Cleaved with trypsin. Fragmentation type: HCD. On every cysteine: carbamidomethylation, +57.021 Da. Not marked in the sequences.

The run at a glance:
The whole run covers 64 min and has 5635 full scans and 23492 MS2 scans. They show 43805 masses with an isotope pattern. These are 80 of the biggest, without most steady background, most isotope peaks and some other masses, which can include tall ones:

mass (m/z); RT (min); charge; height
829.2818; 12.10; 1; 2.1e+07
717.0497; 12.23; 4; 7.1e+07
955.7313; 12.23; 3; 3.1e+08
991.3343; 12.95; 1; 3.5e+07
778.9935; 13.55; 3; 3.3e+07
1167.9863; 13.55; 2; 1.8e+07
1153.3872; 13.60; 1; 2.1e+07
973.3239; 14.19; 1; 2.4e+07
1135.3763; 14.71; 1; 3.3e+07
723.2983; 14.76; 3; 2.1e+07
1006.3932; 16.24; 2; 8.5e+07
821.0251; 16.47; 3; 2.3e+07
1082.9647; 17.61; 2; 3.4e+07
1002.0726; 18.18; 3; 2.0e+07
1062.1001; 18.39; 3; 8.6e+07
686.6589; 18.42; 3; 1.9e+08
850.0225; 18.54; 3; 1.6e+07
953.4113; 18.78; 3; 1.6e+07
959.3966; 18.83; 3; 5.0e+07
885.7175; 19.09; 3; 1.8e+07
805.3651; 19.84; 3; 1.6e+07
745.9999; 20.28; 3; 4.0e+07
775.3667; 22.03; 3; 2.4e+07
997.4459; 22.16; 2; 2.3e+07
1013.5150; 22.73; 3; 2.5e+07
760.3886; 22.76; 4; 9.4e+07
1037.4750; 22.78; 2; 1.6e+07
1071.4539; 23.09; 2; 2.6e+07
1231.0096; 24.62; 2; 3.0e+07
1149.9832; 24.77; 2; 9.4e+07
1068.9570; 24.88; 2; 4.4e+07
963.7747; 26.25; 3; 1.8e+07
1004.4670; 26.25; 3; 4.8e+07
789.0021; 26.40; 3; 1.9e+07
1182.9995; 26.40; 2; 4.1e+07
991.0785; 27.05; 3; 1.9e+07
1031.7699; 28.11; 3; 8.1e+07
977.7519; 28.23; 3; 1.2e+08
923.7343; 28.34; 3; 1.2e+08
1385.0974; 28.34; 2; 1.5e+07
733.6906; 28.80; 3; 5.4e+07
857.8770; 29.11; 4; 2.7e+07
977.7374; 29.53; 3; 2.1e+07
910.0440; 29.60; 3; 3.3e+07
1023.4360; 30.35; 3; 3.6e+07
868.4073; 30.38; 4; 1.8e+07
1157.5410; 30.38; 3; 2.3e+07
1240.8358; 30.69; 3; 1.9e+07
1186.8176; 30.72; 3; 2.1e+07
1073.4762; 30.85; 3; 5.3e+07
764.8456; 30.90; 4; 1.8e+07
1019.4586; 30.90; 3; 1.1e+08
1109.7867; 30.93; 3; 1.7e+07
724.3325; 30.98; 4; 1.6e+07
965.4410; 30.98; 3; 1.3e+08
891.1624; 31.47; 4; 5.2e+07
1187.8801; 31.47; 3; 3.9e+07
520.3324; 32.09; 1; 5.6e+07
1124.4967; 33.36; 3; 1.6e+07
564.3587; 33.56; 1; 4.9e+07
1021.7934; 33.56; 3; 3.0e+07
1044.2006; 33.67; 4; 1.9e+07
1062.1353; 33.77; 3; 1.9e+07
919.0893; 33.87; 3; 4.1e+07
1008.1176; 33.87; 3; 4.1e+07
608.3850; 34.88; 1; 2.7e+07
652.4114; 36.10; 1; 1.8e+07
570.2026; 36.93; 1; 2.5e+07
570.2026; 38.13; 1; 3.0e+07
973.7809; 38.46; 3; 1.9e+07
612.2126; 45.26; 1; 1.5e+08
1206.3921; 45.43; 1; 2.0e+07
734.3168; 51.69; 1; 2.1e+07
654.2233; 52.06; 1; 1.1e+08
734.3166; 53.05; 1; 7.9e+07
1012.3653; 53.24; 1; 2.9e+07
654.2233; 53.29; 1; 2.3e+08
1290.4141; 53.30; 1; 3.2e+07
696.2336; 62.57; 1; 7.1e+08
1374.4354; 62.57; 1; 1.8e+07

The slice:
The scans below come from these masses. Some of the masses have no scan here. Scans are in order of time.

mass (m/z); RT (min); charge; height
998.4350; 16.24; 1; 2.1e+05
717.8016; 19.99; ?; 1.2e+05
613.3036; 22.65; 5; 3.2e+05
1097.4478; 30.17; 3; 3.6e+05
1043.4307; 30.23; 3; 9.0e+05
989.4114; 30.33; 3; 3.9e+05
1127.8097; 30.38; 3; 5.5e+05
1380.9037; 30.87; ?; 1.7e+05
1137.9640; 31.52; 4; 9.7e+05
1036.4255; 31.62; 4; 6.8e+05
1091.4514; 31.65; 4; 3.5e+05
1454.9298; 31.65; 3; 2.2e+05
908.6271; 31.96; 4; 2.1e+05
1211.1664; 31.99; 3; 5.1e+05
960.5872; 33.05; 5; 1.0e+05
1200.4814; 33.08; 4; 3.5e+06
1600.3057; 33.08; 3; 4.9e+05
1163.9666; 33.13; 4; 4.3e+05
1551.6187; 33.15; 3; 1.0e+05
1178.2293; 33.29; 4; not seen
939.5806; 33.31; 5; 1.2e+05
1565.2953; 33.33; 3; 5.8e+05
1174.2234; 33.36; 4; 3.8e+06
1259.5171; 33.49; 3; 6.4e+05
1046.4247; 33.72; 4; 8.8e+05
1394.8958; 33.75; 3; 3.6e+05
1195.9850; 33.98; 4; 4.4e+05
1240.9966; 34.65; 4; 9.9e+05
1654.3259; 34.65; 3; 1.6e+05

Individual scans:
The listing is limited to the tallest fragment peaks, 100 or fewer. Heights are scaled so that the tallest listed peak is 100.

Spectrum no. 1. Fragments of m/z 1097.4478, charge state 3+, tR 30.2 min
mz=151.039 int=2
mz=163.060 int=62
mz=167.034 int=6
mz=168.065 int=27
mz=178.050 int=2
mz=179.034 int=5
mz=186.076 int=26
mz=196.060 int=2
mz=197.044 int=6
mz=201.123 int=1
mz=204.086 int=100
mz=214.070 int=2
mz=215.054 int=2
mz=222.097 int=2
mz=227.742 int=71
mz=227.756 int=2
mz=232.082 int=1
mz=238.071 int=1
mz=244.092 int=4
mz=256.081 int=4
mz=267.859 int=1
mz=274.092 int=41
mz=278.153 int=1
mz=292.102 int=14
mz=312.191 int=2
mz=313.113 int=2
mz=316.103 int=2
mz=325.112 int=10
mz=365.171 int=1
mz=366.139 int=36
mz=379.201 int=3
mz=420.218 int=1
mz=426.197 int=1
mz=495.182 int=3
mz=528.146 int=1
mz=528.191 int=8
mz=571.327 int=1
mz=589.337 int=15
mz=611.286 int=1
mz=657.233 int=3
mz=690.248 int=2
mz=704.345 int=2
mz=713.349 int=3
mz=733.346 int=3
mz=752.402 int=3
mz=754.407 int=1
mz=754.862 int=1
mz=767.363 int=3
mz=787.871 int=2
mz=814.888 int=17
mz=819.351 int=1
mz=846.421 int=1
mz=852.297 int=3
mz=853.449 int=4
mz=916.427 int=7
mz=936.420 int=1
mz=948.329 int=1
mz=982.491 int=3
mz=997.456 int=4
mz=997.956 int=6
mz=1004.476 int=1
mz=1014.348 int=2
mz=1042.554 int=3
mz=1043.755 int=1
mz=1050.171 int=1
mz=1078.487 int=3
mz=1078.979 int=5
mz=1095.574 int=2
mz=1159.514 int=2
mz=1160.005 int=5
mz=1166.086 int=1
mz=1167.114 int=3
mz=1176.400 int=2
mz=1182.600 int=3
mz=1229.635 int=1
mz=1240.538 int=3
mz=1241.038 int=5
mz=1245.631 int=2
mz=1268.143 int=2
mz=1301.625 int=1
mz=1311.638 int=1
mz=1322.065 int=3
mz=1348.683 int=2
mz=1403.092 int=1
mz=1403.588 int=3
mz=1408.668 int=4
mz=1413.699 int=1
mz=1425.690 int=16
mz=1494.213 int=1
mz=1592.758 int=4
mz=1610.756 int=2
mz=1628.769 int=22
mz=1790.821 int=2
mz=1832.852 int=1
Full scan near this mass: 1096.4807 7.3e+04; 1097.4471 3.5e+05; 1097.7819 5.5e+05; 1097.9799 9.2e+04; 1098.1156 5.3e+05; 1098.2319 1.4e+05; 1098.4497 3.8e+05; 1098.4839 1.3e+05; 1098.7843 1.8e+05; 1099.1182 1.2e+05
What each peak is: y2 +MK at 278.153, y3 +T at 379.201, y5 +PL at 589.337, y6 +Y at 752.402, y7 +T at 853.449, y8 +E at 982.491, y9 +L at 1095.574, y10 +S at 1182.600, y11 +E at 1311.638, b2 +NE at 244.092, y5-H2O at 571.327, b3-H2O at 313.113, b4-H2O at 426.197, b7-H2O at 819.351, HexNAc-2H2O oxonium at 168.065, HexNAc-H2O oxonium at 186.076, HexNAc oxonium at 204.086, HexHexNAc oxonium at 366.139, Hex2HexNAc oxonium at 528.191, Y2³⁺ at 611.286, Y0²⁺ at 713.349, Y1²⁺ at 814.888, Y2²⁺ at 916.427, Y3²⁺ at 997.456, Y4²⁺ at 1078.487, Y5²⁺ at 1159.514, Y0 at 1425.690, Y1 at 1628.769, int(SL) at 201.123, int(PLT) at 312.191, Y3²⁺ isotope at 997.956, Y5²⁺ isotope at 1160.005
Sequence: NESLETYPLTMK, glycosylated (about 1865 Da of glycan, composition uncertain)
Confidence: fairly confident, 90%

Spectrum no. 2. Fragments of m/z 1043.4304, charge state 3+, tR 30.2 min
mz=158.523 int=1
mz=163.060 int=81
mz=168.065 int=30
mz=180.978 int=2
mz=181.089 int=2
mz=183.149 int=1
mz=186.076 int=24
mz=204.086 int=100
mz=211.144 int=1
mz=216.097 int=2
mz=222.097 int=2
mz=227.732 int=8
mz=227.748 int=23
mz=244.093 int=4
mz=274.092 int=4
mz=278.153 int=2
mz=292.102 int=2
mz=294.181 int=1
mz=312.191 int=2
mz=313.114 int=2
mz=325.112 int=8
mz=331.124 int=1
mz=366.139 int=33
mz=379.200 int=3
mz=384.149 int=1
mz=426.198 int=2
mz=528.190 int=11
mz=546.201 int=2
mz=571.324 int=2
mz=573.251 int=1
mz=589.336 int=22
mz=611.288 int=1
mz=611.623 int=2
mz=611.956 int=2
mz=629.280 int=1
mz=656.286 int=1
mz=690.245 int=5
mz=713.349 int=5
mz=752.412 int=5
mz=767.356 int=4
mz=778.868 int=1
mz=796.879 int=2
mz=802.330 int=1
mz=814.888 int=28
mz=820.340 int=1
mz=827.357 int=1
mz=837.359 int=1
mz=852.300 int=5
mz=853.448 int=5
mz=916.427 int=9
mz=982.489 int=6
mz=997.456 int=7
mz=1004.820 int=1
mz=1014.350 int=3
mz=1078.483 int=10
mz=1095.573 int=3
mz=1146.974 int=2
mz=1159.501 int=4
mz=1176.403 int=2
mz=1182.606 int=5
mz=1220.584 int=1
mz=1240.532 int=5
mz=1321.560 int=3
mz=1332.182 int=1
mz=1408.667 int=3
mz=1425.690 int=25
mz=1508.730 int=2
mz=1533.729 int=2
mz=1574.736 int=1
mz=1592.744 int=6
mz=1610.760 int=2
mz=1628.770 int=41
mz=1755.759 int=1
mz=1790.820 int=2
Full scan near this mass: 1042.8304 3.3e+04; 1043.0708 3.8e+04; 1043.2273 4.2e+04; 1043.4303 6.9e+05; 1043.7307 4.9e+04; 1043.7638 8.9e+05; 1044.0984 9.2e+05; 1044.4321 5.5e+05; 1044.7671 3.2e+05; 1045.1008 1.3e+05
What each peak is: y2 +MK at 278.153, y3 +T at 379.200, y5 +PL at 589.336, y7 +TY at 853.448, y8 +E at 982.489, y9 +L at 1095.573, y10 +S at 1182.606, b2 +NE at 244.093, b3 +S at 331.124, b5 +LE at 573.251, b7 +TY at 837.359, y5-H2O at 571.324, b3-H2O at 313.114, b4-H2O at 426.198, b6-H2O at 656.286, b7-NH3 at 820.340, a2 at 216.097, HexNAc-2H2O oxonium at 168.065, HexNAc-H2O oxonium at 186.076, HexNAc oxonium at 204.086, HexHexNAc oxonium at 366.139, Hex2HexNAc oxonium at 528.190, Y2³⁺ at 611.288, Y0²⁺ at 713.349, Y1²⁺ at 814.888, Y2²⁺ at 916.427, Y3²⁺ at 997.456, Y4²⁺ at 1078.483, Y5²⁺ at 1159.501, Y0 at 1425.690, Y1 at 1628.770, int(PL-CO) at 183.149, int(PL) at 211.144, int(PLT-H2O) at 294.181, int(PLT) at 312.191, Y2³⁺ isotope at 611.623, Y2³⁺ 2nd isotope at 611.956
Sequence: NESLETYPLTMK with an N-glycan of about 1703 Da, composition not settled
Confidence: fairly confident, 90%

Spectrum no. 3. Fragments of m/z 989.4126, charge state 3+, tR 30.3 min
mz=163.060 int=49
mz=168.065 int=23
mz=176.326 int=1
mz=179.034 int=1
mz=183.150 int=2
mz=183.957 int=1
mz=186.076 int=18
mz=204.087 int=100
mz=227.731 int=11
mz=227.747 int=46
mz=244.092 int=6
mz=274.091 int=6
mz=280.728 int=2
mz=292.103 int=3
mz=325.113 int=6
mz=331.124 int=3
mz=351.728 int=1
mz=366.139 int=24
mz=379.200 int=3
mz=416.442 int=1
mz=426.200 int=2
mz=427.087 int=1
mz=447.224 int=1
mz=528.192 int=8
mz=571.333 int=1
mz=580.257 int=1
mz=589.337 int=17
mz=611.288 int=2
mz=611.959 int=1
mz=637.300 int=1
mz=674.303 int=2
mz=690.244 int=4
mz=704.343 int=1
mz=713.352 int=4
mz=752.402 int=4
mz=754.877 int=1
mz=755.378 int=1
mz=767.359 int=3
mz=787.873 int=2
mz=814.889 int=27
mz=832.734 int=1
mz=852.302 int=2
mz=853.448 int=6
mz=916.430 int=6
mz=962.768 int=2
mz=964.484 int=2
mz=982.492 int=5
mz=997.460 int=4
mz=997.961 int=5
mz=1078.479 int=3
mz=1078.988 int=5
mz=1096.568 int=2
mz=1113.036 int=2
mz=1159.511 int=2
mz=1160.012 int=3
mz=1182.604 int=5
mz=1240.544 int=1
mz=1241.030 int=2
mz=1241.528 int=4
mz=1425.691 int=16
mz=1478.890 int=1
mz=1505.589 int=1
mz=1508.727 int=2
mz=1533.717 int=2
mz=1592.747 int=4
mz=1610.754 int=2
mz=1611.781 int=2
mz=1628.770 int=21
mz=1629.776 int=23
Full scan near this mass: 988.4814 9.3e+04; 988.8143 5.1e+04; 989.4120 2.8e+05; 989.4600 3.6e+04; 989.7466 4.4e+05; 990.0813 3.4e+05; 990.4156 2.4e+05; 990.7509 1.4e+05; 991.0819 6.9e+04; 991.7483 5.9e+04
What each peak is: y3 +TMK at 379.200, y5 +PL at 589.337, y6 +Y at 752.402, y7 +T at 853.448, y8 +E at 982.492, y10 +SL at 1182.604, b2 +NE at 244.092, b3 +S at 331.124, b6 +LET at 674.303, y8-H2O at 964.484, b4-H2O at 426.200, HexNAc-2H2O oxonium at 168.065, HexNAc-H2O oxonium at 186.076, HexNAc oxonium at 204.087, HexHexNAc oxonium at 366.139, Hex2HexNAc oxonium at 528.192, Y2³⁺ at 611.288, Y0²⁺ at 713.352, Y1²⁺ at 814.889, Y2²⁺ at 916.430, Y3²⁺ at 997.460, Y4²⁺ at 1078.479, Y5²⁺ at 1159.511, Y0 at 1425.691, Y1 at 1628.770, Y3²⁺ isotope at 997.961, Y4²⁺ isotope at 1078.988, Y5²⁺ isotope at 1160.012, Y1 isotope at 1629.776
Sequence: NESLETYPLTMK with an N-glycan of about 1541 Da, composition not settled
Confidence: fairly confident, 90%

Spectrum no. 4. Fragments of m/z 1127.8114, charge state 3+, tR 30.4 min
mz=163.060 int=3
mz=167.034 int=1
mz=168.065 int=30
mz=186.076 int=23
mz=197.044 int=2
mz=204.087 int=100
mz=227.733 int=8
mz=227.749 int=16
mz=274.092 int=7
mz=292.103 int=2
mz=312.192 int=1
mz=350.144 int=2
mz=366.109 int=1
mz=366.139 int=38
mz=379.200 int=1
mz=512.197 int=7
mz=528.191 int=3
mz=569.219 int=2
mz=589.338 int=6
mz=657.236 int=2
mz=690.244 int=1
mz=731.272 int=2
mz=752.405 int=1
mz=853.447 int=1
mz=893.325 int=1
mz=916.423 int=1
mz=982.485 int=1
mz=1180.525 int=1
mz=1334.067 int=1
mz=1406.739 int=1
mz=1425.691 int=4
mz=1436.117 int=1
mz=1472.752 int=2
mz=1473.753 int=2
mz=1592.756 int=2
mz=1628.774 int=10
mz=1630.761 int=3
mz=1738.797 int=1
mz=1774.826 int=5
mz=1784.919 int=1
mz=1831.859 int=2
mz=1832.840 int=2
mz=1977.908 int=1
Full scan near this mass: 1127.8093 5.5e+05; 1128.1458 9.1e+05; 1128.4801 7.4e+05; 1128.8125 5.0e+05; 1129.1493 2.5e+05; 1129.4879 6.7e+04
What each peak is: y3 +TMK at 379.200, y5 +PL at 589.338, y6 +Y at 752.405, y7 +T at 853.447, y8 +E at 982.485, HexNAc-2H2O oxonium at 168.065, HexNAc-H2O oxonium at 186.076, HexNAc oxonium at 204.087, HexHexNAc oxonium at 366.139, HexHexNAcFuc oxonium at 512.197, Hex2HexNAc oxonium at 528.191, Y2²⁺ at 916.423, Y0 at 1425.691, Y1 at 1628.774, Y1+Fuc at 1774.826, Y2 at 1831.859, Y2+Fuc at 1977.908, int(PLT) at 312.192
Sequence: NESLETYPLTMK plus an N-glycan near 1956 Da; its composition is open
Confidence: fairly confident, 90%

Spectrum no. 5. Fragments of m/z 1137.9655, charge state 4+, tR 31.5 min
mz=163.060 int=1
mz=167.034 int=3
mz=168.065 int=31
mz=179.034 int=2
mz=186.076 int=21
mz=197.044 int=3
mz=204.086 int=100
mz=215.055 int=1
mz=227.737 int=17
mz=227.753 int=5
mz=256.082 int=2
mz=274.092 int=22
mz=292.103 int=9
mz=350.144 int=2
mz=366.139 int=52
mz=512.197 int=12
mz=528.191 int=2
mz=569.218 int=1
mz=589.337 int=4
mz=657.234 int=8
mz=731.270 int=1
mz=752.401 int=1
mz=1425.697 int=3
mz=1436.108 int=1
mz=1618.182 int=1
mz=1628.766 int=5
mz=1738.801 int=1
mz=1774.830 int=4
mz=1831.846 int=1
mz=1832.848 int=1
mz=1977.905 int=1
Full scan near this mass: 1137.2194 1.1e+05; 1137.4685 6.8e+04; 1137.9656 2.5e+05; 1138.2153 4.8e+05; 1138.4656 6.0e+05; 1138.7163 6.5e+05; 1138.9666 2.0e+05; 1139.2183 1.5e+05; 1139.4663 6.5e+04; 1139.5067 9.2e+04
What each peak is: -
Sequence: unknown

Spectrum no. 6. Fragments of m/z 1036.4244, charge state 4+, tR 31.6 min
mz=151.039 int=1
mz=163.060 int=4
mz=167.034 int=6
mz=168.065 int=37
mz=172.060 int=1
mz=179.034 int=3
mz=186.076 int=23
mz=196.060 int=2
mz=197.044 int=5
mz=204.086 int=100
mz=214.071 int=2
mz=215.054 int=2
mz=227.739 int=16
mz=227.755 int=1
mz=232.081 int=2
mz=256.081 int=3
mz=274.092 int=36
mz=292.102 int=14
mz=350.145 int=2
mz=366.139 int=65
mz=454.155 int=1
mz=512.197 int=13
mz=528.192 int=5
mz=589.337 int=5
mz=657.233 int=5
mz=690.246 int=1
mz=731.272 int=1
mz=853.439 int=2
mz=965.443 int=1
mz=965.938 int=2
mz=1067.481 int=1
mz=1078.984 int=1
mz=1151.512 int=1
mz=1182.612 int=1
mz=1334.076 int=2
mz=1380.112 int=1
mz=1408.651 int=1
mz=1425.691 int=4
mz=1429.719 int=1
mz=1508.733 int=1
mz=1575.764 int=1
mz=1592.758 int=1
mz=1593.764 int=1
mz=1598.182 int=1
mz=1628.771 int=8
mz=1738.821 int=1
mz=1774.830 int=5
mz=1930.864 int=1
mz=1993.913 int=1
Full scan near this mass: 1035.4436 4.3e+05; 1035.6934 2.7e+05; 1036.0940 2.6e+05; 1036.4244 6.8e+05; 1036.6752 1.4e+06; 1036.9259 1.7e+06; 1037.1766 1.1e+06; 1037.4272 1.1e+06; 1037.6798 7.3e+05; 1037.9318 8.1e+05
What each peak is: y5 at 589.337, y7 +TY at 853.439, y10 +SLE at 1182.612, HexNAc-2H2O oxonium at 168.065, HexNAc-H2O oxonium at 186.076, HexNAc oxonium at 204.086, NeuAc-H2O oxonium at 274.092, NeuAc oxonium at 292.102, HexHexNAc oxonium at 366.139, HexHexNAcFuc oxonium at 512.197, Hex2HexNAc oxonium at 528.192, HexHexNAcNeuAc oxonium at 657.233, Y0 at 1425.691, Y1 at 1628.771, Y1+Fuc at 1774.830, Y3 at 1993.913
Sequence: N(+2715.96)ESLETYPLTMK isolated at M+1
Confidence: fairly confident, 90%

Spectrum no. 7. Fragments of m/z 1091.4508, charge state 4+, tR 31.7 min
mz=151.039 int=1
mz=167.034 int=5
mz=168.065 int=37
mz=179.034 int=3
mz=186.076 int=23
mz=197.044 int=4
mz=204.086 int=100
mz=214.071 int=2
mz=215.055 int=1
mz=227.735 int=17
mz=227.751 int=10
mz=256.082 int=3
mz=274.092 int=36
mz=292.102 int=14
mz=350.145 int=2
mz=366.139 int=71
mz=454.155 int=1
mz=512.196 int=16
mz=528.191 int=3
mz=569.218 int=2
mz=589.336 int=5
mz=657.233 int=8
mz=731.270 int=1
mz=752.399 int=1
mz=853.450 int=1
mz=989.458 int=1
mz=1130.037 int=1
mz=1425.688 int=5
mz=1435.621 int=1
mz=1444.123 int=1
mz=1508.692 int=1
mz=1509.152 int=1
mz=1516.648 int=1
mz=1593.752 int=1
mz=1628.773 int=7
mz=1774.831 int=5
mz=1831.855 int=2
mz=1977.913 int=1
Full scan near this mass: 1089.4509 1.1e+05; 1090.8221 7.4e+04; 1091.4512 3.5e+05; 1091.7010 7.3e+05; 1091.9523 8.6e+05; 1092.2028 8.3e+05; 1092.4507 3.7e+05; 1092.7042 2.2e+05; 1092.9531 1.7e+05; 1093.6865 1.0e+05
What each peak is: y5 at 589.336, y6 +Y at 752.399, y7 +T at 853.450, HexNAc-2H2O oxonium at 168.065, HexNAc-H2O oxonium at 186.076, HexNAc oxonium at 204.086, NeuAc-H2O oxonium at 274.092, NeuAc oxonium at 292.102, HexHexNAc oxonium at 366.139, HexHexNAcFuc oxonium at 512.196, Hex2HexNAc oxonium at 528.191, HexHexNAcNeuAc oxonium at 657.233, Y2+Fuc²⁺ at 989.458, Y0 at 1425.688, Y1 at 1628.773, Y1+Fuc at 1774.831, Y2 at 1831.855, Y2+Fuc at 1977.913
Sequence: NESLETYPLTMK plus an N-glycan near 2936 Da; its composition is open, taking the precursor as the M+1 isotope peak
Confidence: fairly confident, 90%

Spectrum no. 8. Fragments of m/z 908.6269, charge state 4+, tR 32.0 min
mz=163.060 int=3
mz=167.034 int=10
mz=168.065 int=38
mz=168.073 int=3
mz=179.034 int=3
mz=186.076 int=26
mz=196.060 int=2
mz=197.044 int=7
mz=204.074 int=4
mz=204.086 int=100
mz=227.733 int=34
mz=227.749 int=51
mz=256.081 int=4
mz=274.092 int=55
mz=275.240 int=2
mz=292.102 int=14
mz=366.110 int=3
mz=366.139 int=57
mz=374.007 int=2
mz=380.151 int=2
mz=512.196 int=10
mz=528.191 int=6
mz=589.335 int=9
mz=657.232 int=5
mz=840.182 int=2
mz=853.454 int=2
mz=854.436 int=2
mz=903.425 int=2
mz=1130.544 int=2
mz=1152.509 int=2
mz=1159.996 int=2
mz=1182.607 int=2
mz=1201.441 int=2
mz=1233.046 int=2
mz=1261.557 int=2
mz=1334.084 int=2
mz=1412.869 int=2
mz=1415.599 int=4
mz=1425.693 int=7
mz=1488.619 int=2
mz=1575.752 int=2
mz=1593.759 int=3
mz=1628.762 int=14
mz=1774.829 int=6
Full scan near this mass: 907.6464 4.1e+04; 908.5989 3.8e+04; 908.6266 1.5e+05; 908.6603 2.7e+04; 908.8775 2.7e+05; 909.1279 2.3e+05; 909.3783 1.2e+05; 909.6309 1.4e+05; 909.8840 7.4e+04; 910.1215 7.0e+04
What each peak is: y5 at 589.335, y7 +TY at 853.454, y10 +SLE at 1182.607, b10-H2O at 1130.544, b11-H2O at 1261.557, HexNAc-2H2O oxonium at 168.065, HexNAc-H2O oxonium at 186.076, HexNAc oxonium at 204.086, NeuAc-H2O oxonium at 274.092, NeuAc oxonium at 292.102, HexHexNAc oxonium at 366.139, HexHexNAcFuc oxonium at 512.196, Hex2HexNAc oxonium at 528.191, HexHexNAcNeuAc oxonium at 657.232, Y0 at 1425.693, Y1 at 1628.762, Y1+Fuc at 1774.829
Sequence: NESLETYPLTMK plus an N-glycan near 2206 Da; its composition is open
Confidence: fairly confident, 90%

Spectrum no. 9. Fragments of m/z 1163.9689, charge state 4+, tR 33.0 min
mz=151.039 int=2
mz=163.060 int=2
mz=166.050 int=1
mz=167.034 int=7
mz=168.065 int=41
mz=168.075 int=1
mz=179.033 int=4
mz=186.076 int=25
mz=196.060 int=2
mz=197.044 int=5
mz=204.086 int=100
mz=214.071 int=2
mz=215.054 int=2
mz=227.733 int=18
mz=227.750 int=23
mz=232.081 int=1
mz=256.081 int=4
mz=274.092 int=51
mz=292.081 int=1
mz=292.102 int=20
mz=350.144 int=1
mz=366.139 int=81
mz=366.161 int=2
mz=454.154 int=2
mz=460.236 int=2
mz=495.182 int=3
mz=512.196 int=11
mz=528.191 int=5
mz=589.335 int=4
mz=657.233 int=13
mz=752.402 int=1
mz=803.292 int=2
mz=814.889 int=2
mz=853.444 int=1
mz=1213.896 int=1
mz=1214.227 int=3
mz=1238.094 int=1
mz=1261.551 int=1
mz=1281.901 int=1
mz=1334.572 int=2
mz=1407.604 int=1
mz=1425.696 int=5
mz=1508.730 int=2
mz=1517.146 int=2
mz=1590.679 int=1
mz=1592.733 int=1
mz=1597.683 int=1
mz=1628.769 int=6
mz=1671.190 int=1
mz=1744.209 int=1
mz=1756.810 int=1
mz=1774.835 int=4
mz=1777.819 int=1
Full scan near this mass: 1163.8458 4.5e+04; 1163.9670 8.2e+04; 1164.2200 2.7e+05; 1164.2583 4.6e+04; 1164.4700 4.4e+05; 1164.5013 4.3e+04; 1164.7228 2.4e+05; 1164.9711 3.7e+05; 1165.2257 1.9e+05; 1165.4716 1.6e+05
What each peak is: y5 at 589.335, y6 +Y at 752.402, y7 +T at 853.444, HexNAc-2H2O oxonium at 168.065, HexNAc-H2O oxonium at 186.076, HexNAc oxonium at 204.086, NeuAc-H2O oxonium at 274.092, NeuAc oxonium at 292.102, HexHexNAc oxonium at 366.139, HexHexNAcFuc oxonium at 512.196, Hex2HexNAc oxonium at 528.191, HexHexNAcNeuAc oxonium at 657.233, Y1²⁺ at 814.889, Y0 at 1425.696, Y1 at 1628.769, Y1+Fuc at 1774.835
Sequence: NESLETYPLTMK plus an N-glycan near 3227 Da; its composition is open
Confidence: fairly confident, 90%

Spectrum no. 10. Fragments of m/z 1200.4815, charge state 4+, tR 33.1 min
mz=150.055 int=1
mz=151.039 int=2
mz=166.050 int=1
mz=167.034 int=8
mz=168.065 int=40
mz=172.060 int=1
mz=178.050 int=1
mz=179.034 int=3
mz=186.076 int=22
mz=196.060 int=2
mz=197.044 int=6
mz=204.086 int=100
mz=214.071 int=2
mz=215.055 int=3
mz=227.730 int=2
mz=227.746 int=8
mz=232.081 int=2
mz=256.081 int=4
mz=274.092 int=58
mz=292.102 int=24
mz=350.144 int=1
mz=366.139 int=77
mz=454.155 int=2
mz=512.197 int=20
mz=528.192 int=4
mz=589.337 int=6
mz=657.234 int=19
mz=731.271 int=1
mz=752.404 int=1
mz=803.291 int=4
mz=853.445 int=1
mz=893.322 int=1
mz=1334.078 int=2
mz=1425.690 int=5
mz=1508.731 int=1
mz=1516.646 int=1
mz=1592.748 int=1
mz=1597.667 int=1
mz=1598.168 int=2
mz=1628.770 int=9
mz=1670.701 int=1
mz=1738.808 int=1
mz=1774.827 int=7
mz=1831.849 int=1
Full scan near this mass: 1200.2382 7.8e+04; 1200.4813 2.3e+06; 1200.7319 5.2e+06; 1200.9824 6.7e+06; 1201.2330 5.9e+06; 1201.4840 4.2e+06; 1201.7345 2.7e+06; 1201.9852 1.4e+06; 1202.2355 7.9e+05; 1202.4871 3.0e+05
What each peak is: y5 at 589.337, y6 +Y at 752.404, y7 +T at 853.445, HexNAc-2H2O oxonium at 168.065, HexNAc-H2O oxonium at 186.076, HexNAc oxonium at 204.086, NeuAc-H2O oxonium at 274.092, NeuAc oxonium at 292.102, HexHexNAc oxonium at 366.139, HexHexNAcFuc oxonium at 512.197, Hex2HexNAc oxonium at 528.192, HexHexNAcNeuAc oxonium at 657.234, Y0 at 1425.690, Y1 at 1628.770, Y1+Fuc at 1774.827, Y2 at 1831.849
Sequence: N(+3372.19)ESLETYPLTMK isolated at M+1
Confidence: fairly confident, 90%

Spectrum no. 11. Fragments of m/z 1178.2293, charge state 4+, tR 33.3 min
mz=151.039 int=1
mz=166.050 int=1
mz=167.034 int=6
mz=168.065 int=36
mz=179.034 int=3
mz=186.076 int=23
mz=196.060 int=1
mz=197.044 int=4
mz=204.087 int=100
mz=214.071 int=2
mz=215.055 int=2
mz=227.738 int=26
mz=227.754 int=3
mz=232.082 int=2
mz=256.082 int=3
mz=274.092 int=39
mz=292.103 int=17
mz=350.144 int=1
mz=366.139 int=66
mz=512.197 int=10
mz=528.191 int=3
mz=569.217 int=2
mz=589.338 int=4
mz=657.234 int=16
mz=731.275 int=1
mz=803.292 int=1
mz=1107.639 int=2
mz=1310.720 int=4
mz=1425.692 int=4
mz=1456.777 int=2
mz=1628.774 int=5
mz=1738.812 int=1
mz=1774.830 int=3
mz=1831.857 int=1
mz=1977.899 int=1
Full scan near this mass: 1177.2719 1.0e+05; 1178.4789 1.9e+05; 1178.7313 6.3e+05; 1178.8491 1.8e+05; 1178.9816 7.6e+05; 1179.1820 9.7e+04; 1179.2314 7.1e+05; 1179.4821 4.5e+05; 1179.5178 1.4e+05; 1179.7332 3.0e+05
What each peak is: -
Sequence: no peptide assigned

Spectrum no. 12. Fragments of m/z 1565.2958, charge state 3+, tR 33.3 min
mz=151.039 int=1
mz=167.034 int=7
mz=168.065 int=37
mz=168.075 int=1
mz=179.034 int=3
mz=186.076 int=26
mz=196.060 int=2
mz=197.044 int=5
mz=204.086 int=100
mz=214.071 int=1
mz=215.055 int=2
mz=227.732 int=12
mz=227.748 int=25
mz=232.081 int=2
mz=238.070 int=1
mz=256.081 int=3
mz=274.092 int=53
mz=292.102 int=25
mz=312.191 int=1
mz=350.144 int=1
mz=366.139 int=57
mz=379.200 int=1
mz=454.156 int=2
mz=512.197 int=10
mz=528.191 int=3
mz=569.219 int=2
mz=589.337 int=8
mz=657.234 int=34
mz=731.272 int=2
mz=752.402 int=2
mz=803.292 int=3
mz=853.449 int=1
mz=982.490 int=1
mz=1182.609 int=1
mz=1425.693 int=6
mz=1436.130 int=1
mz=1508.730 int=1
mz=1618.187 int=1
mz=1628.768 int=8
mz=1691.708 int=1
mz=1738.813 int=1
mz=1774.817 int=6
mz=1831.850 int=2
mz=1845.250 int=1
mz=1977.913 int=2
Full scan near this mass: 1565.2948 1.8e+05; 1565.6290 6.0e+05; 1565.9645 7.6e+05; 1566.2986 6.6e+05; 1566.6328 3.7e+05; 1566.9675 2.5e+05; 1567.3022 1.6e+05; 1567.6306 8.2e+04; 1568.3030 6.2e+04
What each peak is: y3 +TMK at 379.200, y5 +PL at 589.337, y6 +Y at 752.402, y7 +T at 853.449, y8 +E at 982.490, y10 +SL at 1182.609, HexNAc-2H2O oxonium at 168.065, HexNAc-H2O oxonium at 186.076, HexNAc oxonium at 204.086, NeuAc-H2O oxonium at 274.092, NeuAc oxonium at 292.102, HexHexNAc oxonium at 366.139, HexHexNAcFuc oxonium at 512.197, Hex2HexNAc oxonium at 528.191, HexHexNAcNeuAc oxonium at 657.234, Y0 at 1425.693, Y1 at 1628.768, Y1+Fuc at 1774.817, Y2 at 1831.850, Y2+Fuc at 1977.913, int(PLT) at 312.191
Sequence: NESLETYPLTMK with an N-glycan of about 3268 Da, composition not settled
Confidence: fairly confident, 90%

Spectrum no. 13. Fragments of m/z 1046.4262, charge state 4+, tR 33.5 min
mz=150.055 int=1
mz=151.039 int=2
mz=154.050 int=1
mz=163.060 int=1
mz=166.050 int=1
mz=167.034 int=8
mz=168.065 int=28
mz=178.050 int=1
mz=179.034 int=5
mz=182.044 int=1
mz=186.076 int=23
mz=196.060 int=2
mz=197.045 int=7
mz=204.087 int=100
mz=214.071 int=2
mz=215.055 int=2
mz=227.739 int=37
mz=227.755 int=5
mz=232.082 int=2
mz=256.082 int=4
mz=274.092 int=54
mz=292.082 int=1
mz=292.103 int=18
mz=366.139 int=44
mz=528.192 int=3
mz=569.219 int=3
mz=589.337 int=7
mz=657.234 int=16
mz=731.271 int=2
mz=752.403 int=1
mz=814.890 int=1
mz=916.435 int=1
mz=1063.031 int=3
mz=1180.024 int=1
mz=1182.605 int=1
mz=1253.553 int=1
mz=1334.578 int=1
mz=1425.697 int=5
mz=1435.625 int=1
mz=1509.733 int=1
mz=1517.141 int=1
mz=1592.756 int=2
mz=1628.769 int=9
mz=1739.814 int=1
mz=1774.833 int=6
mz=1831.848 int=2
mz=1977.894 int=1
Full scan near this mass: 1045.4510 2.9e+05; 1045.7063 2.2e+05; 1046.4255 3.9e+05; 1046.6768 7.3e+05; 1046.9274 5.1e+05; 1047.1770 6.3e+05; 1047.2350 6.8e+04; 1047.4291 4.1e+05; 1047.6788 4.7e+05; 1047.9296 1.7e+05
What each peak is: y5 at 589.337, y6 +Y at 752.403, y10 at 1182.605, HexNAc-2H2O oxonium at 168.065, HexNAc-H2O oxonium at 186.076, HexNAc oxonium at 204.087, NeuAc-H2O oxonium at 274.092, NeuAc oxonium at 292.103, HexHexNAc oxonium at 366.139, Hex2HexNAc oxonium at 528.192, HexHexNAcNeuAc oxonium at 657.234, Y1²⁺ at 814.890, Y2²⁺ at 916.435, Y0 at 1425.697, Y1 at 1628.769, Y1+Fuc at 1774.833, Y2 at 1831.848, Y2+Fuc at 1977.894
Sequence: N(+2756.99)ESLETYPLTMK
Confidence: fairly confident, 90%

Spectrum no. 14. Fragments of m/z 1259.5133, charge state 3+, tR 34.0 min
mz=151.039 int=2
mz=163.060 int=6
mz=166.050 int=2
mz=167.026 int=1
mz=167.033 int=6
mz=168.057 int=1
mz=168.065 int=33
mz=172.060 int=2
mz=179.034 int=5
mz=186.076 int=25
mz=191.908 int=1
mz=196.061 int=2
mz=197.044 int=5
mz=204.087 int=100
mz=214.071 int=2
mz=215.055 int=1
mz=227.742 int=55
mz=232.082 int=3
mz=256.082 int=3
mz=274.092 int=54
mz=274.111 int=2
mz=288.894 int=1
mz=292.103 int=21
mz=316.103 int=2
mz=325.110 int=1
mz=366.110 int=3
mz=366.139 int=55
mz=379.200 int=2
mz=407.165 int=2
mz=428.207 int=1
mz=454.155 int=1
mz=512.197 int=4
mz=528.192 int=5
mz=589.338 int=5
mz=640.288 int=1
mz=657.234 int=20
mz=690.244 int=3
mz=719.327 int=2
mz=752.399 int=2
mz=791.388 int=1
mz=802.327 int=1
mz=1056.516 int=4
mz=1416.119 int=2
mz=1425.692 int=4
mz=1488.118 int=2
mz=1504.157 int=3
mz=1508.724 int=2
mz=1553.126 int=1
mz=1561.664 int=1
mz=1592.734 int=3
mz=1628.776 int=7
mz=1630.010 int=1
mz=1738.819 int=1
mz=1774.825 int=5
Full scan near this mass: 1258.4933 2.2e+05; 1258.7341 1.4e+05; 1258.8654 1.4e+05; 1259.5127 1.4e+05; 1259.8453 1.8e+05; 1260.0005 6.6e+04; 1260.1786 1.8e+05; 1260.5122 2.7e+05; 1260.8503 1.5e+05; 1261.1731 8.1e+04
What each peak is: y3 +TMK at 379.200, y5 +PL at 589.338, y6 +Y at 752.399, HexNAc-2H2O oxonium at 168.065, HexNAc-H2O oxonium at 186.076, HexNAc oxonium at 204.087, NeuAc-H2O oxonium at 274.092, NeuAc oxonium at 292.103, HexHexNAc oxonium at 366.139, HexHexNAcFuc oxonium at 512.197, Hex2HexNAc oxonium at 528.192, HexHexNAcNeuAc oxonium at 657.234, Y4³⁺ at 719.327, Y0 at 1425.692, Y1 at 1628.776, Y1+Fuc at 1774.825
Sequence: N(+2350.83)ESLETYPLTMK
Confidence: fairly confident, 90%

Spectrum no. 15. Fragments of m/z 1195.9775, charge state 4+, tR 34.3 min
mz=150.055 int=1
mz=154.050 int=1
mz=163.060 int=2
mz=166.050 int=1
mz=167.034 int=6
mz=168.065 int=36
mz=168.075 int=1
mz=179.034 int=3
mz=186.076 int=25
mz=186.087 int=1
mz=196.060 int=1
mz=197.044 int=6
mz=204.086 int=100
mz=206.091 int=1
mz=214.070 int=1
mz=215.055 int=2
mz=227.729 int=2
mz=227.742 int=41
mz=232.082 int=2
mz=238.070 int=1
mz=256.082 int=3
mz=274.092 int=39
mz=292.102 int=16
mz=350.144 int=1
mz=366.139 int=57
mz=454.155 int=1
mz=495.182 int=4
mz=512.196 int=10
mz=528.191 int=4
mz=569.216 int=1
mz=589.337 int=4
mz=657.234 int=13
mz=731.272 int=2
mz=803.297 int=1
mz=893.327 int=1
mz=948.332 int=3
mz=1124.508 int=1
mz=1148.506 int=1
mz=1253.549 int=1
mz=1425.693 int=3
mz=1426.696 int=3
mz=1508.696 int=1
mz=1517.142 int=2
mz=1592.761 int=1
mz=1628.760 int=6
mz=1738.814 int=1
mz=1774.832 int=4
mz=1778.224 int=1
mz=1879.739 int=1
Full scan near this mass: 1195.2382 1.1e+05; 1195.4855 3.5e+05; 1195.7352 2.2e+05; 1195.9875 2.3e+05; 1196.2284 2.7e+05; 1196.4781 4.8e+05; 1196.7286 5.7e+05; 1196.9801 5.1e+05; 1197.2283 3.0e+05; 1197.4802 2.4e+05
What each peak is: -
Sequence: unidentified

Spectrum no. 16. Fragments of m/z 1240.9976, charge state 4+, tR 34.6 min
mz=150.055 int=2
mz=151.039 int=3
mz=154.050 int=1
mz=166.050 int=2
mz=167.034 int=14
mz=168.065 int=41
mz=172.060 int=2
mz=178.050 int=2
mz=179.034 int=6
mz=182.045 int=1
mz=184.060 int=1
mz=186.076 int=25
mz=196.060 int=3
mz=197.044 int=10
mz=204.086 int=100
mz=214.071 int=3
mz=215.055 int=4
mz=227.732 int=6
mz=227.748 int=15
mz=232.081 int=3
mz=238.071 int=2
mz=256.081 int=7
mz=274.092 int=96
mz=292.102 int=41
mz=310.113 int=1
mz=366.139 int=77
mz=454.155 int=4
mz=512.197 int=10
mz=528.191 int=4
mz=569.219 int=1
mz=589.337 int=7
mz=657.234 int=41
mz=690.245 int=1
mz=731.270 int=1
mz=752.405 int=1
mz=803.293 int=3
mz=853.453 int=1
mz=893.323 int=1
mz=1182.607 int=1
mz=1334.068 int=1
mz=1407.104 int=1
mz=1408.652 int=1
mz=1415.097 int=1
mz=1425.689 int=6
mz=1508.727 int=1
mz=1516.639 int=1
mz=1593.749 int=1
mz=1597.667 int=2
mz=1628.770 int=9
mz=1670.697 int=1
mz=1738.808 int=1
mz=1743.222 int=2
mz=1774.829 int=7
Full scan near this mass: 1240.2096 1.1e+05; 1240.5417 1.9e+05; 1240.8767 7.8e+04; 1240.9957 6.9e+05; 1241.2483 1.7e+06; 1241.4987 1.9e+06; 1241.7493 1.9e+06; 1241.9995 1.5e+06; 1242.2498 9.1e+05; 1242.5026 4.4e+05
What each peak is: y5 at 589.337, y6 +Y at 752.405, y7 +T at 853.453, y10 +SLE at 1182.607, HexNAc-2H2O oxonium at 168.065, HexNAc-H2O oxonium at 186.076, HexNAc oxonium at 204.086, NeuAc-H2O oxonium at 274.092, NeuAc oxonium at 292.102, HexHexNAc oxonium at 366.139, HexHexNAcFuc oxonium at 512.197, Hex2HexNAc oxonium at 528.191, HexHexNAcNeuAc oxonium at 657.234, Y0 at 1425.689, Y1 at 1628.770, Y1+Fuc at 1774.829
Sequence: N(+3534.24)ESLETYPLTMK isolated at M+1
Confidence: fairly confident, 90%

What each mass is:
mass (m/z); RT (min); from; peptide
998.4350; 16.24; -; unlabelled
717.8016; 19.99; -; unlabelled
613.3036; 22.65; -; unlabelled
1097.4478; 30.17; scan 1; NESLETYPLTMK plus an N-glycan near 1865 Da; its composition is open
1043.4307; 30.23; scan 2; NESLETYPLTMK with an N-glycan of about 1703 Da, composition not settled
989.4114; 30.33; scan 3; NESLETYPLTMK, glycosylated (about 1541 Da of glycan, composition uncertain)
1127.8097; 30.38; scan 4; NESLETYPLTMK plus an N-glycan near 1956 Da; its composition is open
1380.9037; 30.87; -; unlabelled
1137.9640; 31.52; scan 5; unlabelled
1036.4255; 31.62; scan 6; N(+2715.96)ESLETYPLTMK isolated at M+1
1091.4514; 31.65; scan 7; NESLETYPLTMK plus an N-glycan near 2936 Da; its composition is open, taking the precursor as the M+1 isotope peak
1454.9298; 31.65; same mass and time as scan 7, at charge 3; NESLETYPLTMK with an N-glycan of about 2936 Da, composition not settled, taking the precursor as the M+1 isotope peak
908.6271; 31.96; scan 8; NESLETYPLTMK carrying about 2206 Da of N-glycan of unsettled composition
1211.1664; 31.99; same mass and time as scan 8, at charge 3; NESLETYPLTMK plus an N-glycan near 2206 Da; its composition is open
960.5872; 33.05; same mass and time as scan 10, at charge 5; N(+3372.19)ESLETYPLTMK isolated at M+1
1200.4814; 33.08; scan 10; N(+3372.19)ESLETYPLTMK isolated at M+1
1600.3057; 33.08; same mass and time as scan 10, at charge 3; N(+3372.19)ESLETYPLTMK isolated at M+1
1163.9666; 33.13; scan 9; NESLETYPLTMK carrying about 3227 Da of N-glycan of unsettled composition
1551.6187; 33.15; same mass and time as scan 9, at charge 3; NESLETYPLTMK carrying about 3227 Da of N-glycan of unsettled composition
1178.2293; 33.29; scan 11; unlabelled
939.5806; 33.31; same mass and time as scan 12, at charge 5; NESLETYPLTMK plus an N-glycan near 3268 Da; its composition is open
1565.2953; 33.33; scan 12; NESLETYPLTMK, glycosylated (about 3268 Da of glycan, composition uncertain)
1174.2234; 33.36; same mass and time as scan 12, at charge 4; NESLETYPLTMK, glycosylated (about 3268 Da of glycan, composition uncertain)
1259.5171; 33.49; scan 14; N(+2350.83)ESLETYPLTMK
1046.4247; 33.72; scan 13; N(+2756.99)ESLETYPLTMK
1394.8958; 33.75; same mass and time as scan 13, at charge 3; N(+2756.99)ESLETYPLTMK
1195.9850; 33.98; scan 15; unlabelled
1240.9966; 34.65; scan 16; N(+3534.24)ESLETYPLTMK isolated at M+1
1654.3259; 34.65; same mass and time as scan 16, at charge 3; N(+3534.24)ESLETYPLTMK isolated at M+1